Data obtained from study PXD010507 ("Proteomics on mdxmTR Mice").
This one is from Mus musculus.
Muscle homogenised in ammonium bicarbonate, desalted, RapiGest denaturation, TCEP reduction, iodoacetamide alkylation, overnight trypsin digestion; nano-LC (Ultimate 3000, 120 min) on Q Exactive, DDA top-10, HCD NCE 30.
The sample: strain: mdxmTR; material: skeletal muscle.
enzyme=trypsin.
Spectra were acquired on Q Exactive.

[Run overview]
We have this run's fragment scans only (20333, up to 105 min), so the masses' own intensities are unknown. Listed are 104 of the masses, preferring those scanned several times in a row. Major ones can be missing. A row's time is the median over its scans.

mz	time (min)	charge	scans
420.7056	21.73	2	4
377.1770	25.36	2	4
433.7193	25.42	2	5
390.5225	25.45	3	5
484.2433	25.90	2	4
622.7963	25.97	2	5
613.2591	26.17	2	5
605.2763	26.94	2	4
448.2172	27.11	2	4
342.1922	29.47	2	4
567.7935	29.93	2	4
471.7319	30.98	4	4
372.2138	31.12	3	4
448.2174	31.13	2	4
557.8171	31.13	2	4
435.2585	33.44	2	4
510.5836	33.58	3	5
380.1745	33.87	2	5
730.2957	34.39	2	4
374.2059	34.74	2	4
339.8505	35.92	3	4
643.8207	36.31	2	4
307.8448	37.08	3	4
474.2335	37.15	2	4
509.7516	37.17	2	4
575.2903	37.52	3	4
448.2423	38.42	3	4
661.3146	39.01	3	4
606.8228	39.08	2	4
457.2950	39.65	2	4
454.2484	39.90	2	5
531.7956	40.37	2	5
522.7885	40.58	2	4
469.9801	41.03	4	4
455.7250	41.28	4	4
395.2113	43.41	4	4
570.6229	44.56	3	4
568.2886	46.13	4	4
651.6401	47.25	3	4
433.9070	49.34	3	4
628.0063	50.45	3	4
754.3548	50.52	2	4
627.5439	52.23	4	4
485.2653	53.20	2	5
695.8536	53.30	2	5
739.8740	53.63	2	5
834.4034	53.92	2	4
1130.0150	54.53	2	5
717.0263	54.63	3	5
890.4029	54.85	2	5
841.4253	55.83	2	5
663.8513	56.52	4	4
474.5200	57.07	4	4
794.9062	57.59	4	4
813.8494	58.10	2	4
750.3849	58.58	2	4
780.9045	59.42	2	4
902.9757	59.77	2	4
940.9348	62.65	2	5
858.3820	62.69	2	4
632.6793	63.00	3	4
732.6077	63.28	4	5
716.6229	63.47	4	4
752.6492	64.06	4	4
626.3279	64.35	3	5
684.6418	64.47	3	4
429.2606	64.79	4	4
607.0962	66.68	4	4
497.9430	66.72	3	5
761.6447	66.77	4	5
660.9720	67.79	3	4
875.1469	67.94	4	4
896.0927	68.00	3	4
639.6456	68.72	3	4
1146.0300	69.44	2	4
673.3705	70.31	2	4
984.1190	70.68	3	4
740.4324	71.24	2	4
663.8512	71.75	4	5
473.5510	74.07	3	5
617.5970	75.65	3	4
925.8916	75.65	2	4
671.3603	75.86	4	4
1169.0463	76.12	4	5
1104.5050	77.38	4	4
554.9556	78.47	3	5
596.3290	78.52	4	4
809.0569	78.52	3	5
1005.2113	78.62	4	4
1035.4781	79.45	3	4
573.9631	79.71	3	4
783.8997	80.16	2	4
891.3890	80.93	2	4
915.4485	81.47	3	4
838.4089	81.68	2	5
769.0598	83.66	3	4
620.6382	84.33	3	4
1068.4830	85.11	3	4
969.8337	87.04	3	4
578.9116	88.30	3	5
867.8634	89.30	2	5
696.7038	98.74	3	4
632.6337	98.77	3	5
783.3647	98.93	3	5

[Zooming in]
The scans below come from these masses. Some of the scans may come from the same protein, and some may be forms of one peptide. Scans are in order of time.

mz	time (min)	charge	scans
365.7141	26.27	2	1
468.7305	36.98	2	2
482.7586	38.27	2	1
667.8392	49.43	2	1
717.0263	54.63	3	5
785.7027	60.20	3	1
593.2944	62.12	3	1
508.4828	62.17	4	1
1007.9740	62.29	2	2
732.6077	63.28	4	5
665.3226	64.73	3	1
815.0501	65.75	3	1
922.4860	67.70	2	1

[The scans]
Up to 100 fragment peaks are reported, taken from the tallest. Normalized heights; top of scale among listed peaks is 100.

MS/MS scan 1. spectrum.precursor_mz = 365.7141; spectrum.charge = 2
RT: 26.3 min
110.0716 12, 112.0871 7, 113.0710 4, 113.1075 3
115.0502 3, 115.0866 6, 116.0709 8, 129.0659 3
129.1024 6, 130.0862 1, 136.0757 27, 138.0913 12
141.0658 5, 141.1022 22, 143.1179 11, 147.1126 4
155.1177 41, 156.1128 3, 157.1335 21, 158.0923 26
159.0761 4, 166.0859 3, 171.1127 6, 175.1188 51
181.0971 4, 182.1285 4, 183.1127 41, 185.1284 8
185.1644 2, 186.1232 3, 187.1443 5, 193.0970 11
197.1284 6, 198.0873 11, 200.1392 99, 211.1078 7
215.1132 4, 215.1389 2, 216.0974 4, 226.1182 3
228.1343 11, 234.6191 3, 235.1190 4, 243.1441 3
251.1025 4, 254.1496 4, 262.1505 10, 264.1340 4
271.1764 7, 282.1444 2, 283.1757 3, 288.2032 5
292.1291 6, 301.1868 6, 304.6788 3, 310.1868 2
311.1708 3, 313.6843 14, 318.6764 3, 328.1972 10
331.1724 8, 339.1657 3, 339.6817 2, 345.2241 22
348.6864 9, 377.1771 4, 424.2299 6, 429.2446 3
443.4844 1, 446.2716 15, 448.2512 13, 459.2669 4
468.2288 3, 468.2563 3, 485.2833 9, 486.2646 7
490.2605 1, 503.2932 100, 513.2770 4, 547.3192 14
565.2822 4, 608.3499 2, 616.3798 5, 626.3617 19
Peak labels:
ion	m/z
y5	503.2932
a2	200.1392
y1	175.1188
y1-NH3	158.0923
y3	345.2241
y4	446.2716
internal LG-CO	143.1179
internal GTG-H2O	198.0873
b2	228.1343
y3-NH3	328.1972
y5-H2O	485.2833
y2-NH3	271.1764
b2-NH3	211.1078
y5-NH3	486.2646
Imm-R-NH3	112.0871
internal LG	171.1127
y6	616.3798
y2	288.2032
internal GT-H2O	141.0658
internal GT	159.0761
internal GTG	216.0974
y5-H2O 2+	243.1441
y4-NH3	429.2446
Best match: NLGTGLR [99%]
Protein: Creatine kinase M-type (Ckm, P07310) (or a close relative)

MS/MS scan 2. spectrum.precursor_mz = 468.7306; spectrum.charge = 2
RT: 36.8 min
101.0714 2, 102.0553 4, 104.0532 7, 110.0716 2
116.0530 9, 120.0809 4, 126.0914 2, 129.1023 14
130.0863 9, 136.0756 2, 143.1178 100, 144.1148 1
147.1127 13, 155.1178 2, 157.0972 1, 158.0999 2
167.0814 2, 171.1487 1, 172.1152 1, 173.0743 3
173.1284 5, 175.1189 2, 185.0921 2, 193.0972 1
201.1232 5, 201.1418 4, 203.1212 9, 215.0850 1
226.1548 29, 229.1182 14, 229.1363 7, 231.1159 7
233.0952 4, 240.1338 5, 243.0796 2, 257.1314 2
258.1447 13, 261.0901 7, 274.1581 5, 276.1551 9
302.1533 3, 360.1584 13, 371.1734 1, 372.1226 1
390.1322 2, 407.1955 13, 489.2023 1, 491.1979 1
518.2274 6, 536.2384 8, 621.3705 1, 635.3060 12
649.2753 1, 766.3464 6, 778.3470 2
Peak labels:
ion	m/z
a1	143.1178
internal VE	229.1182
y1-H2O	129.1023
internal MVE	360.1584
y3	407.1955
y1	147.1127
y2-H2O	258.1447
y5	635.3060
y2	276.1551
internal MV-CO	203.1212
y1-NH3	130.0863
y4	536.2384
internal EM	261.0901
Imm-M	104.0532
internal MV	231.1159
y6	766.3464
y4-H2O	518.2274
a2	274.1581
internal VE-CO	201.1232
internal EM-CO	233.0952
Imm-E	102.0553
b2	302.1533
internal EME	390.1322
internal EM-H2O	243.0796
internal VEME	489.2023
internal EME-H2O	372.1226
internal MVEM	491.1979
Best match: (cam)-LMVEMEK [90%]
Protein: Creatine kinase M-type (Ckm, P07310)

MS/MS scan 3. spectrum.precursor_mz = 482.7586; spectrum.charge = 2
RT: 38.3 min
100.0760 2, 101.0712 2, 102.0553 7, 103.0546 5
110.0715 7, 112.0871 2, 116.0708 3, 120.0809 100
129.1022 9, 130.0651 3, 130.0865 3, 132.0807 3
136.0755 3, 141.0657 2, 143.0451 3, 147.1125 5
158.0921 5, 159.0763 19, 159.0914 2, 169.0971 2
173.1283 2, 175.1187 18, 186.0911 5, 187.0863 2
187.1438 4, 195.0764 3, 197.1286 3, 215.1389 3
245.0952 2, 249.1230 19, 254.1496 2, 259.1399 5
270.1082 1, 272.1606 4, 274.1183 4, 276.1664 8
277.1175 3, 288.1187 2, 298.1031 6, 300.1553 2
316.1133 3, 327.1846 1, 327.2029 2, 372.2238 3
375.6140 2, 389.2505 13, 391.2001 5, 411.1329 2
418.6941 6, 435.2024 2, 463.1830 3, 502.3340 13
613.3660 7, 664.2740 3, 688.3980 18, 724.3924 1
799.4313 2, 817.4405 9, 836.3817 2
Peak labels:
ion	m/z
Imm-F	120.0809
a2	249.1230
y1	175.1187
y5	688.3980
y4	502.3340
y3	389.2505
y6	817.4405
y2	276.1664
Imm-E	102.0553
internal EE(cam)-H2O	298.1031
y1-NH3	158.0921
y2-NH3	259.1399
internal LT-CO	187.1438
internal E(cam)I-CO	272.1606
b2	277.1175
internal EE(cam)	316.1133
internal LT	215.1389
y3-NH3	372.2238
b3	463.1830
internal LT-H2O	197.1286
Imm-R-NH3	112.0871
internal E(cam)I	300.1553
y6-H2O	799.4313
internal EE(cam)-CO	288.1187
Best match: FEE(cam)ILTR [90%]
Protein: Creatine kinase M-type (Ckm, P07310)

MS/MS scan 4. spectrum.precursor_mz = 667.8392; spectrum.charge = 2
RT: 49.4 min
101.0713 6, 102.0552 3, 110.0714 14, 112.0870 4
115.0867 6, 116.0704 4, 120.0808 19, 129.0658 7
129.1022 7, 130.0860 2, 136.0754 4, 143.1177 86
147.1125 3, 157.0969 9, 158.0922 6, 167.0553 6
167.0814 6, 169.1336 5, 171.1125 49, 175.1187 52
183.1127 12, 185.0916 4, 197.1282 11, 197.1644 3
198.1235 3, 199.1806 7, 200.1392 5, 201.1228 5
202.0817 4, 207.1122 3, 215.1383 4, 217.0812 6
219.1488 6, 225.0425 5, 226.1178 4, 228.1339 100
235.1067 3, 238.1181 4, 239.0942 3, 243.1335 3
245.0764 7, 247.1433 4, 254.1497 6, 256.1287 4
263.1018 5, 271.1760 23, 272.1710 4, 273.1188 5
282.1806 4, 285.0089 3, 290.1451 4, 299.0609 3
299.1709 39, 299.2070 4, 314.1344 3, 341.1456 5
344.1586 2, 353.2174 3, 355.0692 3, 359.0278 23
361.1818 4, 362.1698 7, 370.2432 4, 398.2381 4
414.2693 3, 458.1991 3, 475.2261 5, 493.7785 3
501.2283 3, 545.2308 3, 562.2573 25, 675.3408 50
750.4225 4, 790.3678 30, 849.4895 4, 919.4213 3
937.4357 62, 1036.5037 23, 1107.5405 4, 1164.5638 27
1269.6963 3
Peak labels:
ion	m/z
b3	228.1339
a2	143.1177
y8	937.4357
y1	175.1187
y6	675.3408
b2	171.1125
b4	299.1709
y7	790.3678
y11	1164.5638
y5	562.2573
a4	271.1760
y9	1036.5037
Imm-F	120.0808
internal IS-H2O	183.1127
internal VG	157.0969
internal GA	129.0658
internal VFD	362.1698
internal VG-CO	129.1022
internal GA-CO	101.0713
y1-NH3	158.0922
internal VF-CO	219.1488
internal FD	263.1018
a3	200.1392
y2-NH3	273.1188
y4	475.2261
internal IS	201.1228
Imm-R-NH3	112.0870
y3	361.1818
internal VF	247.1433
internal SN	202.0817
y2	290.1451
b5	398.2381
a5	370.2432
y10	1107.5405
y5-NH3	545.2308
y4-NH3	458.1991
internal FD-CO	235.1067
y8-H2O	919.4213
y3-NH3	344.1586
Best match: AVGAVFDISNADR [99%]
Protein: Creatine kinase M-type (Ckm, P07310)

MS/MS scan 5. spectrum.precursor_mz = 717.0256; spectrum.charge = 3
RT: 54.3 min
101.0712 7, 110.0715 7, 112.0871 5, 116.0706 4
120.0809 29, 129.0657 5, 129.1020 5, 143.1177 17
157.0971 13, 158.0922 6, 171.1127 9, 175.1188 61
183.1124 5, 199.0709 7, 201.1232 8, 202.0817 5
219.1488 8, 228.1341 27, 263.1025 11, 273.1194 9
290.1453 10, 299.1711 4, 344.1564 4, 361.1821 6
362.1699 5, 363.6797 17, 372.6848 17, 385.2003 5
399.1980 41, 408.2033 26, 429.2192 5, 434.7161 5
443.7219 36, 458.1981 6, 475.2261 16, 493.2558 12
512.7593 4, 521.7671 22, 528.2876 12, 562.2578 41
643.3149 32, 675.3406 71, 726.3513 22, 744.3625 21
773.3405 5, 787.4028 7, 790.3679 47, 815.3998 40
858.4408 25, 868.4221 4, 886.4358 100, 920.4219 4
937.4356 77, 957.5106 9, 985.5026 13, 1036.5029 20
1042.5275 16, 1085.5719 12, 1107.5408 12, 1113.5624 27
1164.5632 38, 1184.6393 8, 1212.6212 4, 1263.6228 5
Relative to scan 4, this peptide measures about 814.39 Da heavier. The peaks in common include scan 4's y4, y5, y6, y7, y8, y9, y10 and y11. Shifted by that mass: that scan's b2 to 985.5026 (b11 here), b3 to 1042.5275 (b12 here), b4 to 1113.5624 (b13 here), b5 to 1212.6212 (b14 here).
Peak labels:
ion	m/z
b10	886.4358
y8	937.4356
y6	675.3406
y1	175.1188
y7	790.3679
b9-H2O 2+	399.1980
y5	562.2578
b9	815.3998
y11	1164.5632
b10 2+	443.7219
b7	643.3149
Imm-F	120.0809
internal AVG	228.1341
b13	1113.5624
b9 2+	408.2033
a10	858.4408
b12 2+	521.7671
b8-H2O	726.3513
b8	744.3625
y9	1036.5029
b8 2+	372.6848
internal AV-CO	143.1177
b8-H2O 2+	363.6797
b12	1042.5275
y4	475.2261
b11	985.5026
internal GV	157.0971
y10	1107.5408
b6	528.2876
a13	1085.5719
b11 2+	493.2558
internal FD	263.1025
y2	290.1453
y2-NH3	273.1194
a11	957.5106
internal AV	171.1127
a14	1184.6393
internal IS	201.1232
internal GA-CO	101.0712
a9	787.4028
b3 2+	158.0922
y3	361.1821
y4-NH3	458.1981
internal VFD	362.1699
y12	1263.6228
y7-NH3	773.3405
internal GA	129.0657
internal IS-H2O	183.1124
internal GV-CO	129.1020
b10-H2O 2+	434.7161
Imm-R-NH3	112.0871
internal SN	202.0817
b5	429.2192
b12-H2O 2+	512.7593
internal AAVG	299.1711
b10-H2O	868.4221
b14	1212.6212
y3-NH3	344.1564
Best match: RGTGGVDTAAVGAVFDISNADR [99%]
Protein: Creatine kinase M-type (Ckm, P07310)

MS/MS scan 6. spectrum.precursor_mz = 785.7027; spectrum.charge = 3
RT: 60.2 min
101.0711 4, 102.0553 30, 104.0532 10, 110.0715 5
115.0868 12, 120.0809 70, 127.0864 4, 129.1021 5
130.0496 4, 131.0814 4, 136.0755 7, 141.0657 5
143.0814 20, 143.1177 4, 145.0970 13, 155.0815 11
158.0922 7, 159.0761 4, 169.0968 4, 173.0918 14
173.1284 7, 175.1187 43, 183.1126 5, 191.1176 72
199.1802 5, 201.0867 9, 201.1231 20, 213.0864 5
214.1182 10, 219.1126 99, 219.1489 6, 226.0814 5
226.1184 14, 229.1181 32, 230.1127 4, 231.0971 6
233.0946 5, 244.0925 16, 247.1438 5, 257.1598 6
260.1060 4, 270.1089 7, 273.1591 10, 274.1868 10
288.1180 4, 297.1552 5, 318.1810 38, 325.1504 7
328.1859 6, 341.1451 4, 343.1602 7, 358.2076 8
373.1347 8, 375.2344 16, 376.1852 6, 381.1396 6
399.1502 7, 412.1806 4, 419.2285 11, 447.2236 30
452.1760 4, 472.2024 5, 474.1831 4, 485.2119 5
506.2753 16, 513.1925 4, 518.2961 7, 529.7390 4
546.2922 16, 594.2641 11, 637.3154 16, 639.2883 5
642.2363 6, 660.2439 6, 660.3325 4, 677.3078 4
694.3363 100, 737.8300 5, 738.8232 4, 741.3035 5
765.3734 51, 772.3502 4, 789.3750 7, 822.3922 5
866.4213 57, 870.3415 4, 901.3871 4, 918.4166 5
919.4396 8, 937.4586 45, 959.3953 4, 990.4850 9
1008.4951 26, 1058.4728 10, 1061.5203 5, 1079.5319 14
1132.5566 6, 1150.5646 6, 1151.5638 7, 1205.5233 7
Peak labels:
ion	m/z
y6	694.3363
b2	219.1126
a2	191.1176
Imm-F	120.0809
y8	866.4213
y7	765.3734
y9	937.4586
y1	175.1187
b3	318.1810
internal VE	229.1181
b4	447.2236
Imm-E	102.0553
y10	1008.4951
internal AA	143.0814
internal TV	201.1231
y4	506.2753
b5	546.2922
y3	375.2344
internal NE	244.0925
y5	637.3154
y11	1079.5319
internal AT	173.0918
internal AT-CO	145.0970
internal AA-CO	115.0868
a4	419.2285
internal AT-H2O	155.0815
Imm-M	104.0532
internal VN	214.1182
b10-H2O	1058.4728
y2	274.1868
y10-H2O	990.4850
internal EA	201.0867
y3-NH3	358.2076
internal NEE	373.1347
y9-H2O	919.4396
y1-NH3	158.0922
internal EVN-H2O	325.1504
internal EGT-H2O	270.1089
internal TV-CO	173.1284
b7	789.3750
b11	1205.5233
internal EVN	343.1602
a5	518.2961
y12 13C	1151.5638
y12	1150.5646
y12-H2O	1132.5566
y2-NH3	257.1598
internal FVE	376.1852
internal FV-CO	219.1489
internal VEV	328.1859
internal TE	231.0971
internal FV	247.1438
internal EVNE	472.2024
internal TV-H2O	183.1126
internal GT-H2O	141.0657
internal MT	233.0946
y11-H2O	1061.5203
b8	918.4166
internal TE-H2O	213.0864
internal NE-H2O	226.0814
internal GT-CO	131.0814
internal TAG	230.1127
internal EGT	288.1180
y6-NH3	677.3078
internal AGM	260.1060
b6	660.3325
b8-NH3	901.3871
b7-NH3	772.3502
internal GT	159.0761
Best match: AFVEVNEEGTEAAAATAGMMTVR [99%]
Protein: Serpin B6 (Serpinb6, Q60854)

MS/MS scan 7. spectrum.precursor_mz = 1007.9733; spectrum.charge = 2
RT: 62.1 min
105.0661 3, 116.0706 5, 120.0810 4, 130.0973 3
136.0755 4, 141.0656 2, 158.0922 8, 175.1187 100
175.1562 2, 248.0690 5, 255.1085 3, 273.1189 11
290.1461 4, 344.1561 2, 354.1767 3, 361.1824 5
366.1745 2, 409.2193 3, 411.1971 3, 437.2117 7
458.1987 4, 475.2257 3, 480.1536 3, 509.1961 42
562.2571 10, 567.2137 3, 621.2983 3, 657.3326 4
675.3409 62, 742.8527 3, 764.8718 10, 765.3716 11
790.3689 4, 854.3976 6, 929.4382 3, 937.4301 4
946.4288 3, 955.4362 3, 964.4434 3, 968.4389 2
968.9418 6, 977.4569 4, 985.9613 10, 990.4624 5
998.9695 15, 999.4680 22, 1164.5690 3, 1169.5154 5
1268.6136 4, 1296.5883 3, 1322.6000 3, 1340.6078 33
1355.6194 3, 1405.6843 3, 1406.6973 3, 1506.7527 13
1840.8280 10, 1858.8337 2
Against scan 5, the neutral mass is about 134.12 Da lighter. Shared peaks include scan 5's y2, y3, y4, y5, y6, y7, y8 and y11. Moved by the same mass: scan 5's b7 to 509.1961 (b6 here).
Peak labels:
ion	m/z
y1	175.1187
y6	675.3409
b6	509.1961
b15	1340.6078
parent-NH3 2+	999.4680
parent-H2O 2+	998.9695
y15	1506.7527
b4	273.1189
y5	562.2571
b20	1840.8280
y1-NH3	158.0922
y3	361.1824
y2	290.1461
y7	790.3689
y8	937.4301
Imm-F	120.0810
y4-NH3	458.1987
y6-H2O	657.3326
b4-H2O	255.1085
y11	1164.5690
b5-H2O	354.1767
b15-H2O	1322.6000
y4	475.2257
b2-H2O	141.0656
y3-NH3	344.1561
Best match: GTGGVDTAAVGAVFDISNADR + a sodium ion in place of a proton (+21.982 Da) (site open) [90%]
Protein: Creatine kinase M-type (Ckm, P07310)

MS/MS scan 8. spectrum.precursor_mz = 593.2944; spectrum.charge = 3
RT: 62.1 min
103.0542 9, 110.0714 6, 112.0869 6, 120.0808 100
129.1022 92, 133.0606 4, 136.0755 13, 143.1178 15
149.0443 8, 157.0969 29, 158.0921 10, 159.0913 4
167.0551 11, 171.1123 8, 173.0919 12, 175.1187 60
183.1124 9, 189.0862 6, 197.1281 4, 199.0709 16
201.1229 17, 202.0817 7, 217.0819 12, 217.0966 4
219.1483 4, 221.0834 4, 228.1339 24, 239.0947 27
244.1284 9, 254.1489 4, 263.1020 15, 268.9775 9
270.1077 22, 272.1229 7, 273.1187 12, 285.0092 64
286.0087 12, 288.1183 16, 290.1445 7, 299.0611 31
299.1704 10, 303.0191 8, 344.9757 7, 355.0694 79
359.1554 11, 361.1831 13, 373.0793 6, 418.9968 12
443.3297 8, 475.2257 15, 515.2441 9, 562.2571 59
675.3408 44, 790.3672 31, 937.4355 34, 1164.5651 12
Compared with scan 5, the neutral mass is about 371.19 Da lighter. The peaks in common include that scan's y2, y3, y4, y5, y6, y7, y8 and y11. Moved by the same mass: that scan's b6 to 157.0969 (b2 here), b7 to 272.1229 (b3 here), b10 to 515.2441 (b6 here).
Peak labels:
ion	m/z
Imm-F	120.0808
a2	129.1022
y1	175.1187
y5	562.2571
y6	675.3408
y8	937.4355
y7	790.3672
b2	157.0969
internal AVG	228.1339
internal DTA-H2O	270.1077
internal IS	201.1229
internal DTA	288.1183
internal DT-H2O	199.0709
internal AV-CO	143.1178
internal FD	263.1020
y4	475.2257
y3	361.1831
internal TA	173.0919
y11	1164.5651
y2-NH3	273.1187
internal DT	217.0819
internal DTAA	359.1554
y1-NH3	158.0921
internal AAVG	299.1704
a3	244.1284
internal IS-H2O	183.1124
b6	515.2441
internal AV	171.1123
b3	272.1229
internal SN	202.0817
y2	290.1445
Imm-R-NH3	112.0869
internal DT-CO	189.0862
Best match: GVDTAAVGAVFDISNADR [99%]
Protein: Creatine kinase M-type (Ckm, P07310)

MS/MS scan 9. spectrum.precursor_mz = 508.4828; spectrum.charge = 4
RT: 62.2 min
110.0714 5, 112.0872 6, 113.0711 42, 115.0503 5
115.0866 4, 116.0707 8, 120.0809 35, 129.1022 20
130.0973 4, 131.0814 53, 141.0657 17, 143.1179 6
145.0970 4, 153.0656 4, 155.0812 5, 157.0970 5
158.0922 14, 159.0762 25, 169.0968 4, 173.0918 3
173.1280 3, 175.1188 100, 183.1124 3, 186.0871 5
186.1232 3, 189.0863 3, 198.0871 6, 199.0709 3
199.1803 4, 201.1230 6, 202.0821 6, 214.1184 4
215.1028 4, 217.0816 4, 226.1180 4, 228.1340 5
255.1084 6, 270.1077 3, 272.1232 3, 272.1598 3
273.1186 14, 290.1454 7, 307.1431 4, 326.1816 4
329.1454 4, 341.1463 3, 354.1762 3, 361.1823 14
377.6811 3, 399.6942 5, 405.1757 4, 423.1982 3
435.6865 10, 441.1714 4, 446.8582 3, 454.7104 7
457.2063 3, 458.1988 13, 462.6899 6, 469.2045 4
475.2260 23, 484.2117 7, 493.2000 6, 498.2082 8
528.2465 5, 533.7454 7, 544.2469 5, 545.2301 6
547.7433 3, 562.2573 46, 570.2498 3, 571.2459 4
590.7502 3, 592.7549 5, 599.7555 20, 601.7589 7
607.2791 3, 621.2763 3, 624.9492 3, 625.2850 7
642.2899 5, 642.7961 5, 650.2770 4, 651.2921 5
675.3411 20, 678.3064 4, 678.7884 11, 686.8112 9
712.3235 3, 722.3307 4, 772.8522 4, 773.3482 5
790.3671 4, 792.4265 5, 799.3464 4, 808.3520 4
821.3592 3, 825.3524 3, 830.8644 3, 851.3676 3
Against scan 7, the neutral mass is about 15.97 Da heavier. Recurring here: that scan's b4, y1, y2, y3, y4, y5 and y6.
Peak labels:
ion	m/z
y1	175.1188
a2	131.0814
y5	562.2573
Imm-F	120.0809
b2	159.0762
y4	475.2260
internal GV-CO	129.1022
y6	675.3411
b2-H2O	141.0657
y3	361.1823
b4	273.1186
y1-NH3	158.0922
y4-NH3	458.1988
y13 2+	686.8112
y2	290.1454
y11 2+	601.7589
y18 4+	454.7104
internal IS	201.1230
b4-H2O	255.1084
Imm-R-NH3	112.0872
y5-NH3	545.2301
b3-H2O	198.0871
internal SN	202.0821
internal GV	157.0970
internal GG	115.0503
internal NA	186.0871
y15 2+ 13C	773.3482
y11-H2O 2+	592.7549
y12-H2O 2+ 13C	642.7961
y5-H2O	544.2469
internal AVG	228.1340
internal TA-H2O	155.0812
y12 2+	651.2921
y12-H2O 2+	642.2899
y15 2+	772.8522
internal GGV	214.1184
y14 2+	722.3307
internal TA-CO	145.0970
internal DT	217.0816
internal GGVD	329.1454
internal VD	215.1028
b6-H2O	469.2045
internal IS-H2O	183.1124
internal IS-CO	173.1280
internal DT-H2O	199.0709
internal DT-CO	189.0863
internal GVD	272.1232
y16-H2O 2+	821.3592
b5-H2O	354.1762
b7-H2O	570.2498
b9-H2O	712.3235
internal TA	173.0918
Best match: GTGGVDTAAVGAVFDISNADR, carrying a calcium ion in place of two protons (+37.947 Da) at an undetermined site [90%]
Protein: Creatine kinase M-type (Ckm, P07310)

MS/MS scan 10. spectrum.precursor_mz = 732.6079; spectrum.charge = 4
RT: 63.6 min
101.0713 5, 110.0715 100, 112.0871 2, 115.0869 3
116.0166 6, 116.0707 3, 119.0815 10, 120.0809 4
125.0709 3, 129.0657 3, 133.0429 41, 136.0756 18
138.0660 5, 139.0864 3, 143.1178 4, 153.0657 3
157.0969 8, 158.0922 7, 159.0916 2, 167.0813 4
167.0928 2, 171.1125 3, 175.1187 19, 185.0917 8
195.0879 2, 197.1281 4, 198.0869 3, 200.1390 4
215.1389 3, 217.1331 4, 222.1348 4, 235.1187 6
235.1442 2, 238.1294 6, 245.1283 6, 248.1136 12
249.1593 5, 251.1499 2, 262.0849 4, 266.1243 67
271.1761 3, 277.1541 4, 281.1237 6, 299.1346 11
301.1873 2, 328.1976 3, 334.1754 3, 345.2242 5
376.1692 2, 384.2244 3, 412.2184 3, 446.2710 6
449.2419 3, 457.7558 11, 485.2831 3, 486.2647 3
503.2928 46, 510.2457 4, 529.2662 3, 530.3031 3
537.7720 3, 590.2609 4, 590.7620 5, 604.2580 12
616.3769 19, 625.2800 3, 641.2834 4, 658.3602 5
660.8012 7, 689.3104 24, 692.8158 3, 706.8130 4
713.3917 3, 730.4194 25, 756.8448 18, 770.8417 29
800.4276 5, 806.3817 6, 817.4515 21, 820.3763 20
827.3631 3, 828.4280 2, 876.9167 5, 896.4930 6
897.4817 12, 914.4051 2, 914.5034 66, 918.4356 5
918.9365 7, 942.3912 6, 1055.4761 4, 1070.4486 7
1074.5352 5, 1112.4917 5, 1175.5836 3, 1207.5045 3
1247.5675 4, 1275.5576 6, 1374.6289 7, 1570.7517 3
Relative to scan 1, the neutral mass is about 2196.99 Da heavier. The peaks in common include that scan's y1, y3, y4, y5 and y6.
Peak labels:
ion	m/z
Imm-H	110.0715
b3	266.1243
y9	914.5034
y5	503.2928
Imm-C(cam)	133.0429
b13 2+	770.8417
y7	730.4194
b12 2+	689.3104
y8	817.4515
b14 2+	820.3763
y6	616.3769
y1	175.1187
Imm-Y	136.0756
b3-H2O	248.1136
b10 2+	604.2580
y9-NH3	897.4817
y9 2+	457.7558
internal PSN	299.1346
internal PS	185.0917
internal PS-CO	157.0969
b11 2+	660.8012
b9	1070.4486
b16-NH3 2+	918.9365
y1-NH3	158.0922
internal HP	235.1187
internal PSN-H2O	281.1237
a3	238.1294
internal PF	245.1283
y4	446.2710
y9-H2O	896.4930
y3	345.2242
a2	101.0713
b25 3+	918.4356
b15 2+	876.9167
y8-NH3	800.4276
y10	1074.5352
internal LT-H2O	197.1281
b5	510.2457
internal PS-H2O	167.0813
internal TC(cam)	262.0849
internal LG-CO	143.1178
b6	641.2834
Imm-F	120.0809
internal PF-CO	217.1331
y7-NH3	713.3917
y9-NH3 2+	449.2419
y5-NH3	486.2647
y3-NH3	328.1976
y10 2+	537.7720
b10	1207.5045
internal LG	171.1125
internal LGY	334.1754
b7	827.3631
y11	1175.5836
internal PSNL	412.2184
internal LT	215.1389
y2-NH3	271.1761
y5-H2O	485.2831
b2	129.0657
internal PFM	376.1692
internal GH	195.0879
Imm-R-NH3	112.0871
Imm-W	159.0916
internal GH-CO	167.0928
internal HL	251.1499
Best match: AGHPFMWNEHLGYVLTC(cam)PSNLGTGLR [99%]
Protein: Creatine kinase M-type (Ckm, P07310)

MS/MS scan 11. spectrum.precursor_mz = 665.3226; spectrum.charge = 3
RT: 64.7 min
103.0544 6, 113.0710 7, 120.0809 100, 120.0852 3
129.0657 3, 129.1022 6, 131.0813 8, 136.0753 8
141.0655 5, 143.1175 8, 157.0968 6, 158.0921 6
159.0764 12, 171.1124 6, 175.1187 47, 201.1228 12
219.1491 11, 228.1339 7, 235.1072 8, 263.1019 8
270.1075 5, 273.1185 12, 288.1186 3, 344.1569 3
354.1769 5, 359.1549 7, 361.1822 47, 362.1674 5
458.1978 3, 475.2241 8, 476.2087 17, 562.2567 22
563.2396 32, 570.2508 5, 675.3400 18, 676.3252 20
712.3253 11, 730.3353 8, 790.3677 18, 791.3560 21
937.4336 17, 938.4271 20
Compared with scan 7, this peptide measures about 20.99 Da lighter. Recurring here: scan 7's b4, y1 and y3.
Peak labels:
ion	m/z
Imm-F	120.0809
y3	361.1822
y1	175.1187
y5	563.2396
y7	791.3560
y8	938.4271
y6	676.3252
y4	476.2087
b4	273.1185
internal IS	201.1228
b2	159.0764
b9-H2O	712.3253
internal FD-CO	235.1072
b9	730.3353
internal FD	263.1019
internal AV-CO	143.1175
a2	131.0813
internal AVG	228.1339
internal DTAA	359.1549
y1-NH3	158.0921
internal GV	157.0968
internal AV	171.1124
internal GV-CO	129.1022
b2-H2O	141.0655
b5-H2O	354.1769
internal DTA-H2O	270.1075
b7-H2O	570.2508
internal VFD	362.1674
internal GA	129.0657
internal DTA	288.1186
y4-H2O	458.1978
y3-NH3	344.1569
Best match: GTGGVDTAAVGAVFDISN(deam)ADR [75%] / GTGGVDTAAVGAVFDISNADR at M+1 [15%]
Protein: Creatine kinase M-type (Ckm, P07310)

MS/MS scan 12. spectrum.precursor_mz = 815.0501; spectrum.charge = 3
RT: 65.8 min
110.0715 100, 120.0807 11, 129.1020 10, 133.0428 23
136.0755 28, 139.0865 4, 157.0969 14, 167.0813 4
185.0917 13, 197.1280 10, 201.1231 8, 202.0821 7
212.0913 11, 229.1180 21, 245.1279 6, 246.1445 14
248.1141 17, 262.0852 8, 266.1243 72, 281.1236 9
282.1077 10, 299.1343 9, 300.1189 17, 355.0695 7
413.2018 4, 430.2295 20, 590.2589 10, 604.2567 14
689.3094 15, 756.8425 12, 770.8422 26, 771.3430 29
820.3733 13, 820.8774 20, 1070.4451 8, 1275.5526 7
Relative to scan 10, the neutral mass is about 484.27 Da lighter. Shared peaks include scan 10's b3, b9, b10 2+, b12 2+, b13 2+ and b14 2+. Moved by the same mass: that scan's y7 to 246.1445 (y2 here), y9 to 430.2295 (y4 here), y10 to 590.2589 (y5 here).
Peak labels:
ion	m/z
Imm-H	110.0715
b3	266.1243
b13 2+ 13C	771.3430
Imm-Y	136.0755
b13 2+	770.8422
Imm-C(cam)	133.0428
y2-NH3	229.1180
b14 2+ 13C	820.8774
y4	430.2295
b3-H2O	248.1141
b12 2+	689.3094
y2	246.1445
internal PS-CO	157.0969
b10 2+	604.2567
b14 2+	820.3733
internal PS	185.0917
Imm-F	120.0807
y5	590.2589
internal PSN-H2O	281.1236
internal PSN	299.1343
b9	1070.4451
internal TC(cam)	262.0852
internal SN	202.0821
internal PF	245.1279
internal PS-H2O	167.0813
y4-NH3	413.2018
Best match: AGHPFMWNEHLGYVLTC(cam)PSNL [90%]
Protein: Creatine kinase M-type (Ckm, P07310)

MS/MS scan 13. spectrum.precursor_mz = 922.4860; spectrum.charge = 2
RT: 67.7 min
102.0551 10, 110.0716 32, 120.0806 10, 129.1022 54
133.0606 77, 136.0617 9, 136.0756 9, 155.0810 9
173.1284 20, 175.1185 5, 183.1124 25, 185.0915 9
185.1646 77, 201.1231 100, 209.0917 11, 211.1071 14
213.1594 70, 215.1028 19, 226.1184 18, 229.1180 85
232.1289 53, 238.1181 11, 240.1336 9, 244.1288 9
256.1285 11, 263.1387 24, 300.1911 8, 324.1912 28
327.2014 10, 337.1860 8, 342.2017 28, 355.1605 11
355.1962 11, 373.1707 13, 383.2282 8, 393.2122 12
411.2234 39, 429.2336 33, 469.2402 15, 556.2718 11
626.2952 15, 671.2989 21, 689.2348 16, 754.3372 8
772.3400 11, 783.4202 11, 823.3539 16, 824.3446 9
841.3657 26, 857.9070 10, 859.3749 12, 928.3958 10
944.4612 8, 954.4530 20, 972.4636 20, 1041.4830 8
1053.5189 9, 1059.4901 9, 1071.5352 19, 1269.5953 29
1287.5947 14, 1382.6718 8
Peak labels:
ion	m/z
a2	201.1231
b2	229.1180
y1	133.0606
internal VL-CO	185.1646
internal VL	213.1594
y2	232.1289
b4-H2O	411.2234
b4	429.2336
b13-H2O	1269.5953
b3-H2O	324.1912
b3	342.2017
y2-NH3	215.1028
internal PGTVN	469.2402
b2-H2O	211.1071
b13	1287.5947
internal PGT	256.1285
internal PGT-H2O	238.1181
b8	783.4202
internal PGTVNS	556.2718
internal LSPG	355.1962
y3-H2O	327.2014
a1	102.0551
internal SP	185.0915
internal PG	155.0810
internal VLS	300.1911
b14-H2O	1382.6718
Best match: EVLSPGTVNSDTSLVLVN [90%]
Protein: Serpin B6 (Serpinb6, Q60854)

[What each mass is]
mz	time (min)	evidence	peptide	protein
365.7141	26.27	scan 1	NLGTGLR	Ckm (or a close relative)
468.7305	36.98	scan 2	(cam)-LMVEMEK	Ckm
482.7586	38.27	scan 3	FEE(cam)ILTR	Ckm
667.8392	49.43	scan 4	AVGAVFDISNADR	Ckm
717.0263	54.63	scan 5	RGTGGVDTAAVGAVFDISNADR	Ckm
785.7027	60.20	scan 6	AFVEVNEEGTEAAAATAGMMTVR	Serpinb6
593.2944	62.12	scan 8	GVDTAAVGAVFDISNADR	Ckm
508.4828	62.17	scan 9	GTGGVDTAAVGAVFDISNADR and a calcium ion in place of two protons (+37.947 Da), position not fixed by the fragments	Ckm
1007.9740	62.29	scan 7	GTGGVDTAAVGAVFDISNADR and a sodium ion in place of a proton (+21.982 Da), position not fixed by the fragments	Ckm
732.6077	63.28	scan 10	AGHPFMWNEHLGYVLTC(cam)PSNLGTGLR	Ckm
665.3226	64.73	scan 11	GTGGVDTAAVGAVFDISN(deam)ADR (uncertain)	Ckm
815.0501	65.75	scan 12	AGHPFMWNEHLGYVLTC(cam)PSNL	Ckm
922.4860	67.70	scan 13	EVLSPGTVNSDTSLVLVN	Serpinb6

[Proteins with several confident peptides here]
- Scans 1, 2, 3, 4, 5, 7, 8, 9, 10, 11 and 12: 9 peptides of Creatine kinase M-type (Ckm, P07310). These scans cover residues 267-292, 308-314, 320-341 and 359-365 of its 381 residues. 1 of the peptides could also come from a close relative.
- Scans 6 and 13: 2 peptides of Serpin B6 (Serpinb6, Q60854). These scans cover residues 150-167 and 321-343 of its 378 residues.